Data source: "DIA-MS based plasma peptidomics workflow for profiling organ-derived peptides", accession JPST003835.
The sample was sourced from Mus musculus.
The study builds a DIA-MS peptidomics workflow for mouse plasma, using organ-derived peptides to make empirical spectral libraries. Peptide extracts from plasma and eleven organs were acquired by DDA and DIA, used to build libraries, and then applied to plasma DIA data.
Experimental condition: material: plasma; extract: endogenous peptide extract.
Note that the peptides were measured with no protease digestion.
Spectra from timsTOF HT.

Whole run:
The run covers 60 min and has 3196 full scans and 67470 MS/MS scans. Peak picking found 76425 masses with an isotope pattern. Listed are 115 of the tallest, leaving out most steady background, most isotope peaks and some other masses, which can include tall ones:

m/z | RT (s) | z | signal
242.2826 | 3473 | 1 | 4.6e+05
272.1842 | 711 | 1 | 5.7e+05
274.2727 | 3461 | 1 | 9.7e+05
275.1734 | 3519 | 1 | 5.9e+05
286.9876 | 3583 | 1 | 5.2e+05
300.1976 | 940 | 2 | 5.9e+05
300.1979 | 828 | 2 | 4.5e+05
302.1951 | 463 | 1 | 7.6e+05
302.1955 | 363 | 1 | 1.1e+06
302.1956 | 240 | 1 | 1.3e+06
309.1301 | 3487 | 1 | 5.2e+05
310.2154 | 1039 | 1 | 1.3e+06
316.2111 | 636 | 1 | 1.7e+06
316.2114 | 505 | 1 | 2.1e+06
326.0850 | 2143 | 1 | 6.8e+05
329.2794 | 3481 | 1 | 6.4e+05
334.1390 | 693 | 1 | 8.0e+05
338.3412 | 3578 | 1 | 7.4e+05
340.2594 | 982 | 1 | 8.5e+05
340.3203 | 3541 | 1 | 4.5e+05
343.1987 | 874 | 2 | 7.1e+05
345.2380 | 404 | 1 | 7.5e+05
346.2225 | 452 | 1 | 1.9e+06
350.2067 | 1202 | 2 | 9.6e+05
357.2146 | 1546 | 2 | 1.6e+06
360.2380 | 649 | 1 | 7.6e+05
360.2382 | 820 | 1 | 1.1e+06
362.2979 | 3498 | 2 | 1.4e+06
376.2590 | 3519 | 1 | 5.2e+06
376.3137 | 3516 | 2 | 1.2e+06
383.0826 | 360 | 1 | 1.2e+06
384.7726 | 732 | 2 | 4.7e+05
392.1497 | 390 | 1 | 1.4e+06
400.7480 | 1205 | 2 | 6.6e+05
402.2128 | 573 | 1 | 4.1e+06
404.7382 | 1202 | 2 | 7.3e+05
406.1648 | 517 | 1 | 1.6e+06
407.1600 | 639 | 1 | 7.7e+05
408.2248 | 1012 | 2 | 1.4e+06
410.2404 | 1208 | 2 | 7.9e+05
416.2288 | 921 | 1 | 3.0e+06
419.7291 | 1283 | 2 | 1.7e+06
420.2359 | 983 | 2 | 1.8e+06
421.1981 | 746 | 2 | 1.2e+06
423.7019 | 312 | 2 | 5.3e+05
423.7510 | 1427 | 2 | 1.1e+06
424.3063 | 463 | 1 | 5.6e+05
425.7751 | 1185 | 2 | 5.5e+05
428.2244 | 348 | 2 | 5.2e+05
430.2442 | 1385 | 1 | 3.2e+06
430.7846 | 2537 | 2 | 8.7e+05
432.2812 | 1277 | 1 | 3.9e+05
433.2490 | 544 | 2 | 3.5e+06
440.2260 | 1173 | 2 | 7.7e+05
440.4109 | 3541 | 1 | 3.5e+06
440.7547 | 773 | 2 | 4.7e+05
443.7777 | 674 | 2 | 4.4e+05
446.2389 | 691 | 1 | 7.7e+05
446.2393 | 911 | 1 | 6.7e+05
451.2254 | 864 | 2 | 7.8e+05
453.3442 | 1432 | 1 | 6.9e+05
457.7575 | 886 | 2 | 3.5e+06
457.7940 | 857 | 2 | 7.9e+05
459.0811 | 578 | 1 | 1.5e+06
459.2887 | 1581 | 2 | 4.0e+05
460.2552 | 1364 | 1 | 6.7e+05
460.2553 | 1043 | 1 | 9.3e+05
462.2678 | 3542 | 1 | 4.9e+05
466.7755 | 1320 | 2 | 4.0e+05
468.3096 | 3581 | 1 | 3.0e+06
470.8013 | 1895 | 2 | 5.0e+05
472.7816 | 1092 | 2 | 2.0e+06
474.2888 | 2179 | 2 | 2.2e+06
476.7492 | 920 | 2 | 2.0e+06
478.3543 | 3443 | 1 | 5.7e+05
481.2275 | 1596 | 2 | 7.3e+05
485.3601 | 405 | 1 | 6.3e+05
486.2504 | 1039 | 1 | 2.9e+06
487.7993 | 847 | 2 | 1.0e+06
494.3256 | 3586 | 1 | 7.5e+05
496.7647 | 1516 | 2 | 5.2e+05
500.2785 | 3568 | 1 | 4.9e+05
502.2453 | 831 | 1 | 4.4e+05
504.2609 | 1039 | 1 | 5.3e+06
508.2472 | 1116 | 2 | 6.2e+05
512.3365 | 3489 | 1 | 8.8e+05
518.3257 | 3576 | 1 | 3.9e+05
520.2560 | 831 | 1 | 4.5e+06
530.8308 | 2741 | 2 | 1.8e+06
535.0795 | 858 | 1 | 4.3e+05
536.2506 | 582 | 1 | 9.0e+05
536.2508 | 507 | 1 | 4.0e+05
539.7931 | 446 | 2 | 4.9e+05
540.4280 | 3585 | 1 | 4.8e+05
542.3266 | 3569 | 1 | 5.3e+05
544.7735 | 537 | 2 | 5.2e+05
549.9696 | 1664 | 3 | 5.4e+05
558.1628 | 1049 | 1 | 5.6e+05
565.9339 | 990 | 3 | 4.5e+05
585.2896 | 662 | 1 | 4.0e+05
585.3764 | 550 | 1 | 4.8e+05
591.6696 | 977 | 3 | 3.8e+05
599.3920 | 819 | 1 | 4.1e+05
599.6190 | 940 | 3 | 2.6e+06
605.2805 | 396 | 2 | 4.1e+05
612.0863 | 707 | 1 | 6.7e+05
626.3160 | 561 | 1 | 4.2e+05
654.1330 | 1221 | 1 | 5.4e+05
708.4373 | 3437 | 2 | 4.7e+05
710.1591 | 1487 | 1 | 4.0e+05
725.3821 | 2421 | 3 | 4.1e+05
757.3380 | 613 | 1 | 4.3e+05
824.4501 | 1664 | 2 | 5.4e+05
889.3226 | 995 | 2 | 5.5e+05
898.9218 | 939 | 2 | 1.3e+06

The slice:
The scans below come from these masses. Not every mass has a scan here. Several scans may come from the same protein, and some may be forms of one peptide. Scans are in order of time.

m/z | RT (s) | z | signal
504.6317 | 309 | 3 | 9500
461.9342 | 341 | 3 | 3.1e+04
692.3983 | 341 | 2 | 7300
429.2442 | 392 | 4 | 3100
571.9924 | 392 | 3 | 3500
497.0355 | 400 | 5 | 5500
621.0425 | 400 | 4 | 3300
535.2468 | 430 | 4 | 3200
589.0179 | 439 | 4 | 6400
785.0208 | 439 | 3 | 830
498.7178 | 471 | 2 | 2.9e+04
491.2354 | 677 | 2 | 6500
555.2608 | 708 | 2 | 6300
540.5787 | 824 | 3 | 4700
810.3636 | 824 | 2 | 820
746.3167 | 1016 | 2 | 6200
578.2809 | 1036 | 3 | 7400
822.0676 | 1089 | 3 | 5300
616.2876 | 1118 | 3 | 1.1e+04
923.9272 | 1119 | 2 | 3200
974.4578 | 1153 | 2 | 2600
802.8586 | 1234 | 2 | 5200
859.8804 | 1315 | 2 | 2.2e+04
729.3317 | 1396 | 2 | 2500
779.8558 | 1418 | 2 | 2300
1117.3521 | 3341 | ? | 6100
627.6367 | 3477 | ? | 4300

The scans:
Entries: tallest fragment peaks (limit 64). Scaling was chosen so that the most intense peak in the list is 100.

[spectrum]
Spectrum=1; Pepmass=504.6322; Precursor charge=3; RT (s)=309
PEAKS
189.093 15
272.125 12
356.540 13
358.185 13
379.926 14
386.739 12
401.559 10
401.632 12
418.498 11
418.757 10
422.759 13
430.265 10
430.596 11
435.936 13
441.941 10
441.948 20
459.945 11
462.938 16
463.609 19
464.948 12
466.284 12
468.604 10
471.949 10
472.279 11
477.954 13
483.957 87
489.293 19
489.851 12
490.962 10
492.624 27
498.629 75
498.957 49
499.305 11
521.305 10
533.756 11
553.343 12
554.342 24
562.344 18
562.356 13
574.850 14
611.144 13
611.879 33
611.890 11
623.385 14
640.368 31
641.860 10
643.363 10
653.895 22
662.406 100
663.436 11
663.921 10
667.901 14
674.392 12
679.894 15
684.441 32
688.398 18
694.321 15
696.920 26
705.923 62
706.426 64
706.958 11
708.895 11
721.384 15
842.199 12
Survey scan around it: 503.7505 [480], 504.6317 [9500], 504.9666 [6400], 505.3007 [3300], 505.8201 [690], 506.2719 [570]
Labelled peaks:
640.368  y5
562.344  y9²⁺
611.879  y10²⁺
662.406  y11²⁺
441.941  y11³⁺
705.923  y12²⁺
521.305  y4-H2O
489.293  y8-H2O²⁺
553.343  y9-H2O²⁺
653.895  y11-NH3²⁺
696.920  y12-H2O²⁺
272.125  b3-H2O
674.392  b12-H2O²⁺
498.629  precursor-H2O³⁺
498.957  precursor-NH3³⁺
430.265  int(VTKT)
706.426  y12²⁺+i
Rank 1: TSTVKKQVTKTYK, fairly confident
From: Fibrinogen alpha chain (Fga, E9PV24)

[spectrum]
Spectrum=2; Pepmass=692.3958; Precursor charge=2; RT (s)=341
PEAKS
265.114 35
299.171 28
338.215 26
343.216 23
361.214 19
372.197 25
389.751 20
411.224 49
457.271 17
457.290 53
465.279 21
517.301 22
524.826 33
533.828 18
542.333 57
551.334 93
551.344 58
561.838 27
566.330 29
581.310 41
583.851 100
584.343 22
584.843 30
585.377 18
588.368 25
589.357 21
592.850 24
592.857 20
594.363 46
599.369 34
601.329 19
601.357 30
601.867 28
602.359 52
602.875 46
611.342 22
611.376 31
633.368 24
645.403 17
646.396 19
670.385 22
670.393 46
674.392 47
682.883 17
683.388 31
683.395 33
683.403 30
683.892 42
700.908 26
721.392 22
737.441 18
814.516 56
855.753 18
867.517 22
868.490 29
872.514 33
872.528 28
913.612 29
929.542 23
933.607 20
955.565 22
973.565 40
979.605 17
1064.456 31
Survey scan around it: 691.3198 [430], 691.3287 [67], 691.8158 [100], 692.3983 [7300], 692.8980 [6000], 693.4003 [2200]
Labelled peaks:
411.224  y3
611.342  y5
517.301  b5
645.403  b6
872.514  b8
973.565  b9
551.334  b10²⁺
601.867  b11²⁺
265.114  y2-H2O
721.392  y6-H2O
589.357  y10-H2O²⁺
633.368  y11-NH3²⁺
955.565  b9-H2O
542.333  b10-H2O²⁺
592.857  b11-H2O²⁺
683.388  precursor-H2O²⁺
683.892  precursor-NH3²⁺
Rank 1: TSTVKKQVTKTY, confident
From: Fibrinogen alpha chain (Fga, E9PV24)

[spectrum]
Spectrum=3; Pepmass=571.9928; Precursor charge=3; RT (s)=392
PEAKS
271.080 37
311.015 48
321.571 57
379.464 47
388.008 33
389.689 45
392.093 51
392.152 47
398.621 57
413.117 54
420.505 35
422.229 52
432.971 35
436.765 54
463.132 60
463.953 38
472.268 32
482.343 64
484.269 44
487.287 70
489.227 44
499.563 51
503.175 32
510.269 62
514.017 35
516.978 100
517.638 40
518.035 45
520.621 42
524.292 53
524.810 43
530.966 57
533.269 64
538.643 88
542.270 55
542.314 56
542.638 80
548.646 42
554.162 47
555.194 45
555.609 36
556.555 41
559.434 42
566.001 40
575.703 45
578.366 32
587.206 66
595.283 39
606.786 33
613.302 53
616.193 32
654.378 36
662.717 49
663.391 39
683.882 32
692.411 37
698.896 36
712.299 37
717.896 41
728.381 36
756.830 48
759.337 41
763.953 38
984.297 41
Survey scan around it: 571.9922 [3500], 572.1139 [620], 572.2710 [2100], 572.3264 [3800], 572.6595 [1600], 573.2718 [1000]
Labelled peaks:
613.302  y5
663.391  y11²⁺
436.765  b8²⁺
487.287  b9²⁺
595.283  y5-H2O
654.378  y11-H2O²⁺
Rank 1: TSTVKKQVTKTYKMA, fairly confident
From: Fibrinogen alpha chain (Fga, E9PV24)

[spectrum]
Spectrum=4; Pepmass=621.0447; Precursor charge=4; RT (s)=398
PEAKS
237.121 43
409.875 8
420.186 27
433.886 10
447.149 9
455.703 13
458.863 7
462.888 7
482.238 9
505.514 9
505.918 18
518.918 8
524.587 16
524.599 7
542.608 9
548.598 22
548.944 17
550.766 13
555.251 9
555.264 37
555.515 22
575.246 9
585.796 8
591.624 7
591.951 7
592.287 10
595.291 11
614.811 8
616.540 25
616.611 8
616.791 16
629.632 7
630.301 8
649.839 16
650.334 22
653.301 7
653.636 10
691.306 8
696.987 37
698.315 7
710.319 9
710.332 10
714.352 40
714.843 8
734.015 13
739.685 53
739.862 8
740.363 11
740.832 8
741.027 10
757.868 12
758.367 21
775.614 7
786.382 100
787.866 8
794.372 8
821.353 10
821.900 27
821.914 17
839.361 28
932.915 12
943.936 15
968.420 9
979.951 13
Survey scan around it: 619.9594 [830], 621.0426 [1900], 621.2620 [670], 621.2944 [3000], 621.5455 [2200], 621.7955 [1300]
Labelled peaks:
409.875  y10³⁺
649.839  y11²⁺
714.352  y12²⁺
757.868  y13²⁺
786.382  y14²⁺
524.587  y14³⁺
821.900  y15²⁺
943.936  y17²⁺
629.632  y17³⁺
653.301  y18³⁺
696.987  y19³⁺
739.685  y20³⁺
595.291  b5
710.319  b6
839.361  b7
420.186  b7²⁺
455.703  b8²⁺
821.353  b7-H2O
237.121  a2
616.540  precursor-H2O⁴⁺
616.791  precursor-NH3⁴⁺
653.636  y18³⁺+i
758.367  y13²⁺+i
Rank 1: TYKMADEAGSEAHREGETRNTK, confident
From: Fibrinogen alpha chain (Fga, E9PV24)

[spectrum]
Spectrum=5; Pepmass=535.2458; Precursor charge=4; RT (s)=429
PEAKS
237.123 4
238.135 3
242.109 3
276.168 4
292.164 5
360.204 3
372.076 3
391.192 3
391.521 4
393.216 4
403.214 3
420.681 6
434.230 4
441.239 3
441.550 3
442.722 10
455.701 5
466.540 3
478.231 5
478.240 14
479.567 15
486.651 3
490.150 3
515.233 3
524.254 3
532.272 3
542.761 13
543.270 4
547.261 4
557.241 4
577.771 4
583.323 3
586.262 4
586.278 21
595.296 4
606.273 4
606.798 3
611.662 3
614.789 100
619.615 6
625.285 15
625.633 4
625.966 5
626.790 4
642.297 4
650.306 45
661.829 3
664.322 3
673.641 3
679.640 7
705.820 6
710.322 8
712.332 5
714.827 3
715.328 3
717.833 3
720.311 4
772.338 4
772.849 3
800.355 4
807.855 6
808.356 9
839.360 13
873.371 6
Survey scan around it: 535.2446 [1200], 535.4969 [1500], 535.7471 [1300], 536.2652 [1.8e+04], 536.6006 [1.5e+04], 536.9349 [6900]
Relative to scan 4, this peptide measures about 343.20 Da lighter. Recurring here: scan 4's b5, b6, b7 and b8²⁺. Shifted by that mass, divided by the ion's charge: scan 4's y11²⁺ to 478.240 (y8²⁺ here), y12²⁺ to 542.761 (y9²⁺ here), y13²⁺ to 586.278 (y10²⁺ here), y14²⁺ to 614.789 (y11²⁺ here), y15²⁺ to 650.306 (y12²⁺ here).
Labelled peaks:
276.168  y2
442.722  y7²⁺
478.240  y8²⁺
542.761  y9²⁺
586.278  y10²⁺
391.192  y10³⁺
614.789  y11²⁺
650.306  y12²⁺
714.827  y13²⁺
772.338  y14²⁺
515.233  y14³⁺
807.855  y15²⁺
873.371  y16²⁺
625.285  y17³⁺
679.640  y18³⁺
393.216  b3
524.254  b4
595.296  b5
710.322  b6
839.360  b7
455.701  b8²⁺
577.771  y10-NH3²⁺
606.273  y11-NH3²⁺
705.820  y13-H2O²⁺
237.123  a2
292.164  int(YK)
715.328  y13²⁺+i
808.356  y15²⁺+i
Rank 1: TYKMADEAGSEAHREGETR, confident
From: Fibrinogen alpha chain (Fga, E9PV24)

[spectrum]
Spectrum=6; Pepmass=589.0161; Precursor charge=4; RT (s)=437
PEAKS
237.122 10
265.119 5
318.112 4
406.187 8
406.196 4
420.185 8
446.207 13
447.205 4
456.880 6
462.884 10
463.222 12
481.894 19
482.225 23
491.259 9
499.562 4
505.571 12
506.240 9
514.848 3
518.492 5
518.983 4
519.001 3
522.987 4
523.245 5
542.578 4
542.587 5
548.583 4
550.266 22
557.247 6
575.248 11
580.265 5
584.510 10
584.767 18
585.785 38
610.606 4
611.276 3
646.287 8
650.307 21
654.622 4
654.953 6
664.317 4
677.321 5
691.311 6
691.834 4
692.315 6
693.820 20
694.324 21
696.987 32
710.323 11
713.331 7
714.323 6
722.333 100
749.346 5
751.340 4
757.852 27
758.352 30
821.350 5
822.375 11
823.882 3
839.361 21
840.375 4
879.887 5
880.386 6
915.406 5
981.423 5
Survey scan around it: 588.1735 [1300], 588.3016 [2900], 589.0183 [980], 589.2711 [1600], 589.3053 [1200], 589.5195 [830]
Compared with scan 4, the neutral mass is about 128.11 Da lighter. Recurring here: that scan's b6, b7 and b7²⁺. Moved by the same mass, divided by the ion's charge: scan 4's y11²⁺ to 585.785 (y10²⁺ here), y12²⁺ to 650.307 (y11²⁺ here), y13²⁺ to 693.820 (y12²⁺ here), y14²⁺ to 722.333 (y13²⁺ here), y14³⁺ to 481.894 (y13³⁺ here).
Labelled peaks:
491.259  y4
677.321  y6
550.266  y9²⁺
585.785  y10²⁺
650.307  y11²⁺
693.820  y12²⁺
462.884  y12³⁺
722.333  y13²⁺
481.894  y13³⁺
757.852  y14²⁺
505.571  y14³⁺
822.375  y15²⁺
548.583  y15³⁺
879.887  y16²⁺
915.406  y17²⁺
610.606  y17³⁺
696.987  y19³⁺
522.987  y19⁴⁺
751.340  y20³⁺
265.119  b2
710.323  b6
839.361  b7
420.185  b7²⁺
713.331  y13-H2O²⁺
506.240  b4-H2O
821.350  b7-H2O
237.122  a2
584.510  precursor-H2O⁴⁺
584.767  precursor-NH3⁴⁺
318.112  int(MAD)
446.207  int(KMAD)
463.222  y12³⁺+i
482.225  y13³⁺+i
694.324  y12²⁺+i
758.352  y14²⁺+i
880.386  y16²⁺+i
Rank 1: TYKMADEAGSEAHREGETRNT, confident
From: Fibrinogen alpha chain (Fga, E9PV24)

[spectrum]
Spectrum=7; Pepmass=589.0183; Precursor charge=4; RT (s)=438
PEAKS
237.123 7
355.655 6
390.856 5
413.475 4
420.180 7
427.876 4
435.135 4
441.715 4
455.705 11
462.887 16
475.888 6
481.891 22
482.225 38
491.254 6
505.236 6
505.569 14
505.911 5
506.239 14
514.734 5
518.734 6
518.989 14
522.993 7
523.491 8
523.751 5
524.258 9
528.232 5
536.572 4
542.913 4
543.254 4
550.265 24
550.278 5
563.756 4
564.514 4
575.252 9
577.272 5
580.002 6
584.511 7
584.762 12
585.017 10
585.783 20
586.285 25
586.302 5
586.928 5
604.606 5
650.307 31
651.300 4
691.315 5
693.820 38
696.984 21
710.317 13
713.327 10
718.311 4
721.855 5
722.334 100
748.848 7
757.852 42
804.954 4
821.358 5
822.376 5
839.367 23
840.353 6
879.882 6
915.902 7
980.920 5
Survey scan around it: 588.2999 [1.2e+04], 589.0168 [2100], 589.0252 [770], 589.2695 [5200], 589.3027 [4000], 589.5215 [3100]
Same precursor as scan 6 and at about the same time. The peaks in common include scan 6's y13²⁺, y13³⁺, y14²⁺, y14³⁺, y15²⁺, y16²⁺, y19³⁺ and y19⁴⁺.
Labelled peaks:
491.254  y4
550.265  y9²⁺
585.783  y10²⁺
390.856  y10³⁺
650.307  y11²⁺
693.820  y12²⁺
462.887  y12³⁺
722.334  y13²⁺
481.891  y13³⁺
757.852  y14²⁺
505.569  y14³⁺
822.376  y15²⁺
879.882  y16²⁺
586.928  y16³⁺
980.920  y18²⁺
696.984  y19³⁺
522.993  y19⁴⁺
563.756  y20⁴⁺
524.258  b4
710.317  b6
839.367  b7
420.180  b7²⁺
455.705  b8²⁺
713.327  y13-H2O²⁺
748.848  y14-H2O²⁺
506.239  b4-H2O
577.272  b5-H2O
821.358  b7-H2O
518.734  b10-H2O²⁺
237.123  a2
584.511  precursor-H2O⁴⁺
584.762  precursor-NH3⁴⁺
585.017  precursor-NH3⁴⁺+i
586.285  y10²⁺+i
Rank 1: TYKMADEAGSEAHREGETRNT, confident
From: Fibrinogen alpha chain (Fga, E9PV24)

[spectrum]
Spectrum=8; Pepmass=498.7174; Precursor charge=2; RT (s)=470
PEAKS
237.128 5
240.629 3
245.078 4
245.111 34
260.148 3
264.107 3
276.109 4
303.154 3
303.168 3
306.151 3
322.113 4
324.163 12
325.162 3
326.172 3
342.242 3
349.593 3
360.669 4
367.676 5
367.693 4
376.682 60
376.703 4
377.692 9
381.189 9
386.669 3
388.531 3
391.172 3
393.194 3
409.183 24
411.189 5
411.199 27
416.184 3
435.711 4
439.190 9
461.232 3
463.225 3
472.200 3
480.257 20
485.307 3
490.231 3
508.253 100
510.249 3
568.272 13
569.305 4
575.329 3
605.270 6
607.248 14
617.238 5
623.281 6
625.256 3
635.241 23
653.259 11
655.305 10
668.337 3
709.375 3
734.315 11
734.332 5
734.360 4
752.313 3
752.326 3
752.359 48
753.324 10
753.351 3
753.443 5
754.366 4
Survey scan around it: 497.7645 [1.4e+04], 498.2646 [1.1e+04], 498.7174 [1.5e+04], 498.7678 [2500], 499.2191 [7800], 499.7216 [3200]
Labelled peaks:
245.111  y2
568.272  y5
655.305  y6
752.359  y7
376.682  y7²⁺
245.078  b2
653.259  b6
752.326  b7
326.172  y3-H2O
463.225  y4-H2O
734.360  y7-H2O
367.676  y7-H2O²⁺
635.241  b6-H2O
734.315  b7-H2O
416.184  b8-H2O²⁺
625.256  a6
409.183  int(PSSH)
411.199  int(SSHV)
508.253  int(PSSHV)
Rank 1: EDPSSHVPE, confident
From: Fibrinogen alpha chain (Fga, E9PV24)

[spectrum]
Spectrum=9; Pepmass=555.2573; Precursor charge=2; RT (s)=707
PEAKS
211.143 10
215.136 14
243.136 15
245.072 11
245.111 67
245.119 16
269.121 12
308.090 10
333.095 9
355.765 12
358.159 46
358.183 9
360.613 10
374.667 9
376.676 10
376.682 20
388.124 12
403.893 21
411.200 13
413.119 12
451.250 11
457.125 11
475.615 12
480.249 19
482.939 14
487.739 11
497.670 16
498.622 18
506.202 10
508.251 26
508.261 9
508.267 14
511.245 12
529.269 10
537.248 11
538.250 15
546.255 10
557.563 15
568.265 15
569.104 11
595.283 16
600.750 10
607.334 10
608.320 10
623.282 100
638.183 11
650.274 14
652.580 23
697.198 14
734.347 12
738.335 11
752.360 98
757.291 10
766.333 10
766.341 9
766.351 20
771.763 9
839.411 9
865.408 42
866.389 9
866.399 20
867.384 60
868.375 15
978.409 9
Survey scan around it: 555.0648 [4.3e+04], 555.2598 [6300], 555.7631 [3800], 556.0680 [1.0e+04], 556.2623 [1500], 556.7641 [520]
Against scan 8, this peptide measures about 113.08 Da heavier. The peaks in common include that scan's y2, y5, y7 and y7²⁺. Shifted by that mass: that scan's b2 to 358.159 (b3 here), b6 to 766.333 (b7 here), b7 to 865.408 (b8 here).
Labelled peaks:
245.111  y2
568.265  y5
752.360  y7
376.682  y7²⁺
867.384  y8
243.136  b2
358.159  b3
766.333  b7
865.408  b8
734.347  y7-H2O
978.409  y9-H2O
374.667  b7-H2O²⁺
215.136  a2
546.255  precursor-H2O²⁺
411.200  int(SSHV)
508.251  int(PSSHV)
Rank 1: IEDPSSHVPE, confident
From: Fibrinogen alpha chain (Fga, E9PV24)

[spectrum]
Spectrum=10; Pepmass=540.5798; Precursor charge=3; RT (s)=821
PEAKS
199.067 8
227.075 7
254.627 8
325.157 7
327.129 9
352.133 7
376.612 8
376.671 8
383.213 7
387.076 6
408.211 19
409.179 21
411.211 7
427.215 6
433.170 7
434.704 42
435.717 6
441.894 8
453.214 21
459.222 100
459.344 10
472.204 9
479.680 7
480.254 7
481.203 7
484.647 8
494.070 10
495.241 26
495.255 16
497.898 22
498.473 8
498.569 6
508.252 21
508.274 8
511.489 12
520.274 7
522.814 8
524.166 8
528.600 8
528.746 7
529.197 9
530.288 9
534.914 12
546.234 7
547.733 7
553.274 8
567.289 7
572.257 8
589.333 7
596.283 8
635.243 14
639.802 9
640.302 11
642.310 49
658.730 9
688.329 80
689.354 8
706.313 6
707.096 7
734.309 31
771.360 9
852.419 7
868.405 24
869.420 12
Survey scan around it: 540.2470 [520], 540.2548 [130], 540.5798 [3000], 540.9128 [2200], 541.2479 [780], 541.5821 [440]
Labelled peaks:
408.211  y4
495.241  y5
642.310  y6
771.360  y7
868.405  y8
434.704  y8²⁺
596.283  y11²⁺
639.802  y12²⁺
688.329  y13²⁺
459.222  y13³⁺
327.129  b6²⁺
376.671  b7²⁺
635.243  b6-H2O
734.309  b7-H2O
508.252  int(PSSHV)
640.302  y12²⁺+i
Rank 1: EDPSSHVPEFSSSSK, confident
From: Fibrinogen alpha chain (Fga, E9PV24)

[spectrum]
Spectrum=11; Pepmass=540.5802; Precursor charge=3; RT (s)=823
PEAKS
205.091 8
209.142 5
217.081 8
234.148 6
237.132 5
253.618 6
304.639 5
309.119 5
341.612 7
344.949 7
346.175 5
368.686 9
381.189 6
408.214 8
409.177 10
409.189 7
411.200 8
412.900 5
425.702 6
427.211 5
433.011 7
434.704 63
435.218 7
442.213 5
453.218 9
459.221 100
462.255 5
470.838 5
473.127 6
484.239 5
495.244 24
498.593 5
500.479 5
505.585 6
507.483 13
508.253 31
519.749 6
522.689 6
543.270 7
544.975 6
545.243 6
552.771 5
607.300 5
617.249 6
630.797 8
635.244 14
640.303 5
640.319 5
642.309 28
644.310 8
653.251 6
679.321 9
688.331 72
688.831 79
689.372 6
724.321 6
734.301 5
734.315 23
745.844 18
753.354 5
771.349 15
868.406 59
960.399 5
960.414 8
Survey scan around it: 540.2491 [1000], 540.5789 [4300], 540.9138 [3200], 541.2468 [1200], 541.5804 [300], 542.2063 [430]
Same precursor as scan 10 and at about the same time. The peaks in common include that scan's y4, y5, y6, y7, y8, y8²⁺, y13²⁺ and y13³⁺.
Labelled peaks:
234.148  y2
408.214  y4
495.244  y5
642.309  y6
771.349  y7
868.406  y8
434.704  y8²⁺
484.239  y9²⁺
552.771  y10²⁺
688.331  y13²⁺
459.221  y13³⁺
745.844  y14²⁺
653.251  b6
753.354  y7-H2O
425.702  y8-H2O²⁺
630.797  y12-H2O²⁺
679.321  y13-H2O²⁺
635.244  b6-H2O
734.315  b7-H2O
960.399  b9-H2O
217.081  a2
411.200  int(SSHV)
508.253  int(PSSHV)
688.831  y13²⁺+i
Rank 1: EDPSSHVPEFSSSSK, confident
From: Fibrinogen alpha chain (Fga, E9PV24)

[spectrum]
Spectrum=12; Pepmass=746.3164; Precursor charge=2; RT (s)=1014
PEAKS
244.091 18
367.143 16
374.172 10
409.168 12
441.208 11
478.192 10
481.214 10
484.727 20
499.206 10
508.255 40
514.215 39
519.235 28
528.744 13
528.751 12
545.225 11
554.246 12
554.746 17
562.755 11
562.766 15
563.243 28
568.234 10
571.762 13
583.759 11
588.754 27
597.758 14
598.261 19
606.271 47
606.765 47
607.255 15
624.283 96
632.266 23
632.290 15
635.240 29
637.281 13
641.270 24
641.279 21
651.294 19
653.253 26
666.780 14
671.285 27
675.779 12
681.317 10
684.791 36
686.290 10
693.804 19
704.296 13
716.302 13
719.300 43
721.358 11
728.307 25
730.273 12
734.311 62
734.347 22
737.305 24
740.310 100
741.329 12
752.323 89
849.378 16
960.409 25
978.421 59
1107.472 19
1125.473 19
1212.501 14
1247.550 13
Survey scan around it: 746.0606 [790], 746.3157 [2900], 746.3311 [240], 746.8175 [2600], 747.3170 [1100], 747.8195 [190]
Relative to scan 10, this peptide measures about 128.10 Da lighter. Shifted by that mass, divided by the ion's charge: scan 10's y5 to 367.143 (y4 here), y6 to 514.215 (y5 here), y8 to 740.310 (y7 here), y13²⁺ to 624.283 (y12²⁺ here).
Labelled peaks:
367.143  y4
514.215  y5
740.310  y7
1247.550  y12
624.283  y12²⁺
653.253  b6
752.323  b7
849.378  b8
978.421  b9
1125.473  b10
563.243  b10²⁺
1212.501  b11
606.765  b11²⁺
693.804  b13²⁺
635.240  b6-H2O
734.311  b7-H2O
960.409  b9-H2O
1107.472  b10-H2O
554.246  b10-H2O²⁺
597.758  b11-H2O²⁺
641.270  b12-H2O²⁺
684.791  b13-H2O²⁺
737.305  precursor-H2O²⁺
374.172  int(PEF)
508.255  int(PSSHV)
598.261  b11-H2O²⁺+i
Rank 1: EDPSSHVPEFSSSS, confident
From: Fibrinogen alpha chain (Fga, E9PV24)

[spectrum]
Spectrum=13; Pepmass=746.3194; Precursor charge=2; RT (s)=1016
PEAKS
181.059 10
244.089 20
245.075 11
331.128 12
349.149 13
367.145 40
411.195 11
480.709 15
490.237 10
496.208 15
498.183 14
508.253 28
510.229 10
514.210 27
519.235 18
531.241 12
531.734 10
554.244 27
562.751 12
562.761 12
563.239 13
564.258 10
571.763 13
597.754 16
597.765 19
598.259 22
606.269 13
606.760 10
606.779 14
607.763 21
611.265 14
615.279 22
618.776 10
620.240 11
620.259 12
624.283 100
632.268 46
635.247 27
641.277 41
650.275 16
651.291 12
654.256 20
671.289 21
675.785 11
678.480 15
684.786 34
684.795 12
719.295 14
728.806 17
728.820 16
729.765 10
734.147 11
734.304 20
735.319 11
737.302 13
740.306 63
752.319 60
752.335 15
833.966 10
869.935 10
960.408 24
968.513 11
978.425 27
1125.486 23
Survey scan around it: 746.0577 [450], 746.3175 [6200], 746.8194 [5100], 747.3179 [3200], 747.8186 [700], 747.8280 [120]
Same precursor as scan 12 and at about the same time. The peaks in common include that scan's b9, b10, b10²⁺, b11²⁺, y4, y5, y7 and y12²⁺.
Labelled peaks:
367.145  y4
514.210  y5
740.306  y7
624.283  y12²⁺
245.075  b2
752.319  b7
978.425  b9
1125.486  b10
563.239  b10²⁺
606.760  b11²⁺
650.275  b12²⁺
496.208  y5-H2O
615.279  y12-H2O²⁺
498.183  b5-H2O
635.247  b6-H2O
734.304  b7-H2O
960.408  b9-H2O
480.709  b9-H2O²⁺
554.244  b10-H2O²⁺
597.754  b11-H2O²⁺
641.277  b12-H2O²⁺
684.786  b13-H2O²⁺
737.302  precursor-H2O²⁺
411.195  int(SSHV)
508.253  int(PSSHV)
598.259  b11-H2O²⁺+i
Rank 1: EDPSSHVPEFSSSS, fairly confident
From: Fibrinogen alpha chain (Fga, E9PV24)

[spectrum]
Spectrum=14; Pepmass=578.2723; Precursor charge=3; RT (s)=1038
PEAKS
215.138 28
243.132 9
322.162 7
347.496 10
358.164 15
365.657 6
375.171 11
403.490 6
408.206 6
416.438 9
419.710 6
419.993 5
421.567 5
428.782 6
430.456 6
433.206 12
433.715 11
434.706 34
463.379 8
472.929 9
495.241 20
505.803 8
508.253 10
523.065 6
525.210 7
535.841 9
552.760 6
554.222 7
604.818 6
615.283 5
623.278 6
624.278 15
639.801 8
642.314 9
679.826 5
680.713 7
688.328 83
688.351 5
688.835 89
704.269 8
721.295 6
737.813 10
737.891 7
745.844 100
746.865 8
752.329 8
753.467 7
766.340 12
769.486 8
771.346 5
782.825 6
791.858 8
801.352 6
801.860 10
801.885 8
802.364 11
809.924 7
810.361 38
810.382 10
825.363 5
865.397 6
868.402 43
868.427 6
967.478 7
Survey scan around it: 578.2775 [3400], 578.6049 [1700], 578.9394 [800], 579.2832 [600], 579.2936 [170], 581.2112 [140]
Compared with scan 11, this peptide measures about 113.08 Da heavier. Shared peaks include scan 11's y5, y6, y7, y8, y8²⁺, y10²⁺, y13²⁺ and y14²⁺. Shifted by that mass: that scan's b6 to 766.340 (b7 here).
Labelled peaks:
408.206  y4
495.241  y5
642.314  y6
771.346  y7
868.402  y8
434.706  y8²⁺
967.478  y9
552.760  y10²⁺
639.801  y12²⁺
688.328  y13²⁺
745.844  y14²⁺
810.361  y15²⁺
243.132  b2
358.164  b3
766.340  b7
865.397  b8
433.206  b8²⁺
679.826  y13-NH3²⁺
801.352  y15-H2O²⁺
801.860  y15-NH3²⁺
215.138  a2
508.253  int(PSSHV)
688.835  y13²⁺+i
802.364  y15-NH3²⁺+i
Rank 1: IEDPSSHVPEFSSSSK, confident
From: Fibrinogen alpha chain (Fga, E9PV24)

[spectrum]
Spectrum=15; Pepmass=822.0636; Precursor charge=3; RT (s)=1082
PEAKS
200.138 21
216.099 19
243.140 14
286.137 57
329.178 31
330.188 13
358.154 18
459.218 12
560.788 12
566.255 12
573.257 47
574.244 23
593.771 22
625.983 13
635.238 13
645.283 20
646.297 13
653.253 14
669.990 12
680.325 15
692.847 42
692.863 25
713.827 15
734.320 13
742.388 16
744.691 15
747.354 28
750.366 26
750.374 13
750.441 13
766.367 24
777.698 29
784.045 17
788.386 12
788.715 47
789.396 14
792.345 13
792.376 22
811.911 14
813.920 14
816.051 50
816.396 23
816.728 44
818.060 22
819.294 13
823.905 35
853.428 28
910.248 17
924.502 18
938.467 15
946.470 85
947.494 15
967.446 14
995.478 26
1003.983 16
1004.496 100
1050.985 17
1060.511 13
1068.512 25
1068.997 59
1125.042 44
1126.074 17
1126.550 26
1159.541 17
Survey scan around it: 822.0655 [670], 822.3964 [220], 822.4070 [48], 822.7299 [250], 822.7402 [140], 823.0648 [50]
Labelled peaks:
750.441  y7
924.502  y9
692.847  y13²⁺
742.388  y14²⁺
946.470  y18²⁺
1003.983  y19²⁺
1068.512  y20²⁺
1125.042  y21²⁺
750.366  y21³⁺
788.386  y22³⁺
216.099  b2
329.178  b3
573.257  b5
1159.541  b22²⁺
995.478  y19-NH3²⁺
645.283  b12-NH3²⁺
1050.985  b20-NH3²⁺
816.051  precursor-H2O³⁺
816.396  precursor-NH3³⁺
816.728  precursor-NH3³⁺+i
Rank 1: TNIEDPSSHVPEFSSSSKTSTVK, fairly confident
From: Fibrinogen alpha chain (Fga, E9PV24)

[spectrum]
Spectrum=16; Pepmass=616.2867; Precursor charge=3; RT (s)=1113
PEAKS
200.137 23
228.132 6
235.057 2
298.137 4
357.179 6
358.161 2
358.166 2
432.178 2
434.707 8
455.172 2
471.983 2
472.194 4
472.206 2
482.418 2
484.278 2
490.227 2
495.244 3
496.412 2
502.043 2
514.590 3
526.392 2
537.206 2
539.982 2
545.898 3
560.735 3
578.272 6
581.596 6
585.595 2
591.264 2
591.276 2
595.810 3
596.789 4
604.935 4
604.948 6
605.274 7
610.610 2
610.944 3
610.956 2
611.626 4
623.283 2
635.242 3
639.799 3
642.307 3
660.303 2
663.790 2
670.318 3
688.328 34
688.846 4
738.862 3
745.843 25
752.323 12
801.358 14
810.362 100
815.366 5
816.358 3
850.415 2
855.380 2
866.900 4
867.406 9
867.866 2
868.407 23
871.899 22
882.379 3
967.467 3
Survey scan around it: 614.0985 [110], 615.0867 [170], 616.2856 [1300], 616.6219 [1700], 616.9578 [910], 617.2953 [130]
Relative to scan 14, this peptide measures about 114.04 Da heavier. Recurring here: scan 14's y6, y8, y8²⁺, y9, y12²⁺, y13²⁺, y14²⁺ and y15²⁺. Moved by the same mass, divided by the ion's charge: that scan's b2 to 357.179 (b3 here), b3 to 472.206 (b4 here), b8²⁺ to 490.227 (b9²⁺ here).
Labelled peaks:
495.244  y5
642.307  y6
868.407  y8
434.707  y8²⁺
967.467  y9
639.799  y12²⁺
688.328  y13²⁺
745.843  y14²⁺
810.362  y15²⁺
866.900  y16²⁺
578.272  y16³⁺
228.132  b2
357.179  b3
472.206  b4
490.227  b9²⁺
801.358  y15-H2O²⁺
455.172  b4-NH3
432.178  b8-NH3²⁺
200.137  a2
610.610  precursor-NH3³⁺
358.161  int(IED)
610.944  precursor-NH3³⁺+i
867.406  y16²⁺+i
Rank 1: NIEDPSSHVPEFSSSSK, confident
From: Fibrinogen alpha chain (Fga, E9PV24)

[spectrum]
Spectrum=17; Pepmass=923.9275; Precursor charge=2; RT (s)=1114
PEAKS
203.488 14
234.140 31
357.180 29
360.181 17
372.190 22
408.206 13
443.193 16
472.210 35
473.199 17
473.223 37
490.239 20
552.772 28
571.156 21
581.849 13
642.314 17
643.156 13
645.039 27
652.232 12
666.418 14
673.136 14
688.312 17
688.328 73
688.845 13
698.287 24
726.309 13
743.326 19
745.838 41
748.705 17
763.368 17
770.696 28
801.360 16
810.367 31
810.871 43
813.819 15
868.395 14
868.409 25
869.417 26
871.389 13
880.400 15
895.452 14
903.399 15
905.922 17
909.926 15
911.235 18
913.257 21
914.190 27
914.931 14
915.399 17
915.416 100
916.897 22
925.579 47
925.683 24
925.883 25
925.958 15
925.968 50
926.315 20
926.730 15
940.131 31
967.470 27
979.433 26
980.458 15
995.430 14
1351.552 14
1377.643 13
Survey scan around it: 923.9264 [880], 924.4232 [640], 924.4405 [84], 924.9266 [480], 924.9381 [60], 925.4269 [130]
The same neutral mass as scan 16, at another charge and at about the same time. Recurring here: scan 16's b3, b4, y6, y8, y9, y13²⁺, y14²⁺ and y15²⁺.
Labelled peaks:
234.140  y2
408.206  y4
642.314  y6
868.409  y8
967.470  y9
552.772  y10²⁺
688.328  y13²⁺
745.838  y14²⁺
810.367  y15²⁺
357.180  b3
472.210  b4
743.326  b7
979.433  b9
801.360  y15-H2O²⁺
914.931  precursor-H2O²⁺
915.416  precursor-NH3²⁺
810.871  y15²⁺+i
869.417  y8+i
Rank 1: NIEDPSSHVPEFSSSSK, confident
From: Fibrinogen alpha chain (Fga, E9PV24)

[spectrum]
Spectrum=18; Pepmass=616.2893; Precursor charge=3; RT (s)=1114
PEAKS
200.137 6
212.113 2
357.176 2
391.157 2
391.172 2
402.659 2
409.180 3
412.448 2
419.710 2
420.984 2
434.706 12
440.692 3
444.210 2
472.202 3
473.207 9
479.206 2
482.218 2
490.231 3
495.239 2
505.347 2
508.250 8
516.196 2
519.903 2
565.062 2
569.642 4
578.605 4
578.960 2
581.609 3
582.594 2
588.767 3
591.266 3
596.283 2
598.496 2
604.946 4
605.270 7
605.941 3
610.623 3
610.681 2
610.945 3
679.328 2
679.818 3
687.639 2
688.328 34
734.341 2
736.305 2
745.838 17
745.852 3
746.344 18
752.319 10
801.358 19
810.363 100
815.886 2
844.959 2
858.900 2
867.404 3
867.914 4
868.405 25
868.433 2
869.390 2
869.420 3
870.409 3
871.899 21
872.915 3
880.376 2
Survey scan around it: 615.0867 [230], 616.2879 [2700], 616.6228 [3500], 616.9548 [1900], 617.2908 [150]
Same neutral mass as scan 17, at another charge and at about the same time. Recurring here: that scan's b3, b4, y8, y13²⁺, y14²⁺ and y15²⁺.
Labelled peaks:
495.239  y5
868.405  y8
434.706  y8²⁺
596.283  y11²⁺
688.328  y13²⁺
745.838  y14²⁺
810.363  y15²⁺
357.176  b3
472.202  b4
880.376  b8
440.692  b8²⁺
490.231  b9²⁺
679.328  y13-H2O²⁺
679.818  y13-NH3²⁺
801.358  y15-H2O²⁺
200.137  a2
444.210  a4
409.180  int(PSSH)
508.250  int(PSSHV)
746.344  y14²⁺+i
Rank 1: NIEDPSSHVPEFSSSSK, fairly confident
From: Fibrinogen alpha chain (Fga, E9PV24)

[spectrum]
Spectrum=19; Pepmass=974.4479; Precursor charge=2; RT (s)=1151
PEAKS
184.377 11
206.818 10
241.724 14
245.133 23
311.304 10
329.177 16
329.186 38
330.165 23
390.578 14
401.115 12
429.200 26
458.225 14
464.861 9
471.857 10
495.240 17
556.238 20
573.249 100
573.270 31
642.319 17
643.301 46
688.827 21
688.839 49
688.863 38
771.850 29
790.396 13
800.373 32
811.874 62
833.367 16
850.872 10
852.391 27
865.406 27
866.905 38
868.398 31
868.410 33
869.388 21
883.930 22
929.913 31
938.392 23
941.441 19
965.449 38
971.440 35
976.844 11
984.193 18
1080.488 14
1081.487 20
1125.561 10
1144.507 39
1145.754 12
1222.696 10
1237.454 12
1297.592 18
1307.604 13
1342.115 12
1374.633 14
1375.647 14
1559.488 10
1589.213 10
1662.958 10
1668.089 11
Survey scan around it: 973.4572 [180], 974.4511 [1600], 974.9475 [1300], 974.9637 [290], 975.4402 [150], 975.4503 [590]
Compared with scan 18, this peptide measures about 101.04 Da heavier. Shared peaks include that scan's y5 and y8. Shifted by that mass: scan 18's b4 to 573.249 (b5 here).
Labelled peaks:
495.240  y5
642.319  y6
868.410  y8
1375.647  y13
866.905  y16²⁺
329.186  b3
458.225  b4
573.249  b5
1080.488  b10
965.449  precursor-H2O²⁺
Rank 1: TNIEDPSSHVPEFSSSSK, fairly confident
From: Fibrinogen alpha chain (Fga, E9PV24)

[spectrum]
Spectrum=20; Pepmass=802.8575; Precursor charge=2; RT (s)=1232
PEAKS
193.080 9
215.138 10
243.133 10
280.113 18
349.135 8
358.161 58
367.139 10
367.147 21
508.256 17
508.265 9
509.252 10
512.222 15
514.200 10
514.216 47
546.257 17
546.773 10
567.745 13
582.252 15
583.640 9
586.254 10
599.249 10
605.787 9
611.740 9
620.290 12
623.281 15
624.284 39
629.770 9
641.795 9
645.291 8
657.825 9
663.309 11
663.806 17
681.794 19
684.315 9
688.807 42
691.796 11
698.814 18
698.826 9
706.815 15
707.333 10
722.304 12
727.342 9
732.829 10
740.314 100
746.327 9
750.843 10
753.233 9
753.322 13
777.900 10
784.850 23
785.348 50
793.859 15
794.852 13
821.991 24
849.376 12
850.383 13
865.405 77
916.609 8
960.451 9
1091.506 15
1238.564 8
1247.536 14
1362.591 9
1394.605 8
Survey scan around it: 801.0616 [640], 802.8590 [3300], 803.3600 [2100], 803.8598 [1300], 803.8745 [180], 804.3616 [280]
Against scan 13, this peptide measures about 113.08 Da heavier. The peaks in common include that scan's y4, y5, y7 and y12²⁺. Shifted by that mass, divided by the ion's charge: that scan's b2 to 358.161 (b3 here), b7 to 865.405 (b8 here), b9 to 1091.506 (b10 here), b10 to 1238.564 (b11 here), b11²⁺ to 663.309 (b12²⁺ here).
Labelled peaks:
193.080  y2
280.113  y3
367.147  y4
514.216  y5
740.314  y7
1247.536  y12
624.284  y12²⁺
1362.591  y13
681.794  y13²⁺
746.327  y14²⁺
243.133  b2
358.161  b3
865.405  b8
1091.506  b10
546.257  b10²⁺
1238.564  b11
663.309  b12²⁺
706.815  b13²⁺
349.135  y4-H2O
722.304  y7-H2O
1394.605  b13-H2O
215.138  a2
793.859  precursor-H2O²⁺
508.256  int(PSSHV)
663.806  b12²⁺+i
Rank 1: IEDPSSHVPEFSSSS, confident
From: Fibrinogen alpha chain (Fga, E9PV24)

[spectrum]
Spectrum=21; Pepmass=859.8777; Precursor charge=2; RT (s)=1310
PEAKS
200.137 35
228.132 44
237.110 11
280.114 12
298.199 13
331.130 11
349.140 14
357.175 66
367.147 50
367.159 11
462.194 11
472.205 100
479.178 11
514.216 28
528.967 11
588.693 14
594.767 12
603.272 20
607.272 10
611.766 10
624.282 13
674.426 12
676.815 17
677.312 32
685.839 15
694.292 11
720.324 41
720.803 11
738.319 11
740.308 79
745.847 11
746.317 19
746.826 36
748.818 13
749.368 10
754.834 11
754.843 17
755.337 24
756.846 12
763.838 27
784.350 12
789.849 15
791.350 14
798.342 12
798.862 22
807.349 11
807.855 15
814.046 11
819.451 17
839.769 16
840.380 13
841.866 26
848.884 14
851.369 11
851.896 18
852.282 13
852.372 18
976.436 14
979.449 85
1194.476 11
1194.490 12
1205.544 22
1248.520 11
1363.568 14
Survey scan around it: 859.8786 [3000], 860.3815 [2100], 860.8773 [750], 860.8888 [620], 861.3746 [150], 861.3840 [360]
Compared with scan 20, this peptide measures about 114.04 Da heavier. Recurring here: that scan's y3, y4, y5, y7, y12²⁺ and y14²⁺. Shifted by that mass, divided by the ion's charge: scan 20's b2 to 357.175 (b3 here), b3 to 472.205 (b4 here), b8 to 979.449 (b9 here), b10 to 1205.544 (b11 here), b10²⁺ to 603.272 (b11²⁺ here).
Labelled peaks:
280.114  y3
367.147  y4
514.216  y5
740.308  y7
976.436  y9
624.282  y12²⁺
746.317  y14²⁺
228.132  b2
357.175  b3
472.205  b4
979.449  b9
1205.544  b11
603.272  b11²⁺
676.815  b12²⁺
720.324  b13²⁺
763.838  b14²⁺
807.349  b15²⁺
349.140  y4-H2O
594.767  b11-NH3²⁺
754.834  b14-H2O²⁺
755.337  b14-NH3²⁺
798.342  b15-H2O²⁺
200.137  a2
851.369  precursor-NH3²⁺
807.855  b15²⁺+i
Rank 1: NIEDPSSHVPEFSSSS, confident
From: Fibrinogen alpha chain (Fga, E9PV24)

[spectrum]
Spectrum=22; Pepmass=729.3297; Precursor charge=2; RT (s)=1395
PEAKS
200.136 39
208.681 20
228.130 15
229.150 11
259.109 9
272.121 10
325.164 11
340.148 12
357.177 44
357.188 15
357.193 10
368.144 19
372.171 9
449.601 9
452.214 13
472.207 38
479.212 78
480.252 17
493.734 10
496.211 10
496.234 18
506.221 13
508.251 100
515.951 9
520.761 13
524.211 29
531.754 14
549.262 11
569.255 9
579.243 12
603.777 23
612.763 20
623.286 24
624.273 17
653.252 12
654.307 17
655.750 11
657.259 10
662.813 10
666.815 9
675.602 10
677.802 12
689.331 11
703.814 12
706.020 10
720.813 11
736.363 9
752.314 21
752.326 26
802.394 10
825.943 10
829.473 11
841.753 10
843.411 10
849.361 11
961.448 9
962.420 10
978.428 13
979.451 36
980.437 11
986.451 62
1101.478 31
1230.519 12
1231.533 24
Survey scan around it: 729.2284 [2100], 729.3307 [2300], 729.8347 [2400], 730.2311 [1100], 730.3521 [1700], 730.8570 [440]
Compared with scan 21, the neutral mass is about 261.10 Da lighter. Recurring here: that scan's b3, b4 and b9. Moved by the same mass, divided by the ion's charge: that scan's y7 to 479.212 (y4 here), y12²⁺ to 493.734 (y9²⁺ here).
Labelled peaks:
479.212  y4
986.451  y9
493.734  y9²⁺
1101.478  y10
1230.519  y11
357.177  b3
472.207  b4
569.255  b5
979.451  b9
340.148  b3-NH3
961.448  b9-H2O
962.420  b9-NH3
200.136  a2
720.813  precursor-NH3²⁺
272.121  int(PSS)
508.251  int(PSSHV)
Rank 1: NIEDPSSHVPEFS, fairly confident
From: Fibrinogen alpha chain (Fga, E9PV24)

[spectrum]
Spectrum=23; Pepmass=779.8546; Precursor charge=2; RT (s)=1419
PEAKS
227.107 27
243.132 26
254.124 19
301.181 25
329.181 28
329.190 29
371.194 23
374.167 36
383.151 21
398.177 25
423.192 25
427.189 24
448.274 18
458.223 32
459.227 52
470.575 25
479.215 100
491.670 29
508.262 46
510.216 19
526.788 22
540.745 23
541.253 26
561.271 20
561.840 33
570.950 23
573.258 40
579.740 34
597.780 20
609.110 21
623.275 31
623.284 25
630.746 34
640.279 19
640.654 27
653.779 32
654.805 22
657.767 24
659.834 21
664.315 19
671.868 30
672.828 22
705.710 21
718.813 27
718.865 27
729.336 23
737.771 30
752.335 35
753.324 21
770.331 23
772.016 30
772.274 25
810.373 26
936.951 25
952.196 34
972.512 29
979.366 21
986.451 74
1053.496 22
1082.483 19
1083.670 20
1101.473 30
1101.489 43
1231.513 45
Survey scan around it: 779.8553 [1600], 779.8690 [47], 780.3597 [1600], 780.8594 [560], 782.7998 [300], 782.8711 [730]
Compared with scan 22, this peptide measures about 101.05 Da heavier. The peaks in common include that scan's y4, y9 and y10. Shifted by that mass: that scan's b3 to 458.223 (b4 here), b4 to 573.258 (b5 here).
Labelled peaks:
479.215  y4
986.451  y9
1101.489  y10
729.336  y13²⁺
329.181  b3
458.223  b4
573.258  b5
540.745  b10²⁺
718.813  b13-NH3²⁺
301.181  a3
Rank 1: TNIEDPSSHVPEFS, fairly confident
From: Fibrinogen alpha chain (Fga, E9PV24)

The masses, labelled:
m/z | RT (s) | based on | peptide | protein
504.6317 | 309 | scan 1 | TSTVKKQVTKTYK | Fga
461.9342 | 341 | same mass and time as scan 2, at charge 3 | TSTVKKQVTKTY | Fga
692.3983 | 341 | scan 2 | TSTVKKQVTKTY | Fga
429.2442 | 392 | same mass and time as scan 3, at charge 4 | TSTVKKQVTKTYKMA | Fga
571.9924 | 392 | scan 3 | TSTVKKQVTKTYKMA | Fga
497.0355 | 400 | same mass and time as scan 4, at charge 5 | TYKMADEAGSEAHREGETRNTK | Fga
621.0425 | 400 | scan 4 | TYKMADEAGSEAHREGETRNTK | Fga
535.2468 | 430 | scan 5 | TYKMADEAGSEAHREGETR | Fga
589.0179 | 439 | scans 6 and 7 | TYKMADEAGSEAHREGETRNT | Fga
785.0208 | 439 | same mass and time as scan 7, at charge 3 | TYKMADEAGSEAHREGETRNT | Fga
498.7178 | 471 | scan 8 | EDPSSHVPE | Fga
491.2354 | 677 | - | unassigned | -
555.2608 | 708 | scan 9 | IEDPSSHVPE | Fga
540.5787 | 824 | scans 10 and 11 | EDPSSHVPEFSSSSK | Fga
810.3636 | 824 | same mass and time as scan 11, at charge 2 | EDPSSHVPEFSSSSK | Fga
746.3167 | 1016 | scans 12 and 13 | EDPSSHVPEFSSSS | Fga
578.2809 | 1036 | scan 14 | IEDPSSHVPEFSSSSK | Fga
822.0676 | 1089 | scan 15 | TNIEDPSSHVPEFSSSSKTSTVK | Fga
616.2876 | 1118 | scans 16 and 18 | NIEDPSSHVPEFSSSSK | Fga
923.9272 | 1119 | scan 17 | NIEDPSSHVPEFSSSSK | Fga
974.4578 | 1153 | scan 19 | TNIEDPSSHVPEFSSSSK | Fga
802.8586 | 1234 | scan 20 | IEDPSSHVPEFSSSS | Fga
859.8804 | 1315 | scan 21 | NIEDPSSHVPEFSSSS | Fga
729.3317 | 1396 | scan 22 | NIEDPSSHVPEFS | Fga
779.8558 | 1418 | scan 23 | TNIEDPSSHVPEFS | Fga
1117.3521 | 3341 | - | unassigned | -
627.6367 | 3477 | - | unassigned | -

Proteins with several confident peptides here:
- Scans 1, 2, 3, 4, 5, 6, 7, 8, 9, 10, 11, 12, 13, 14, 15, 16, 17, 18, 19, 20, 21, 22 and 23: 18 peptides of Fibrinogen alpha chain (Fga, E9PV24). These scans cover residues 494-543 of its 789 residues.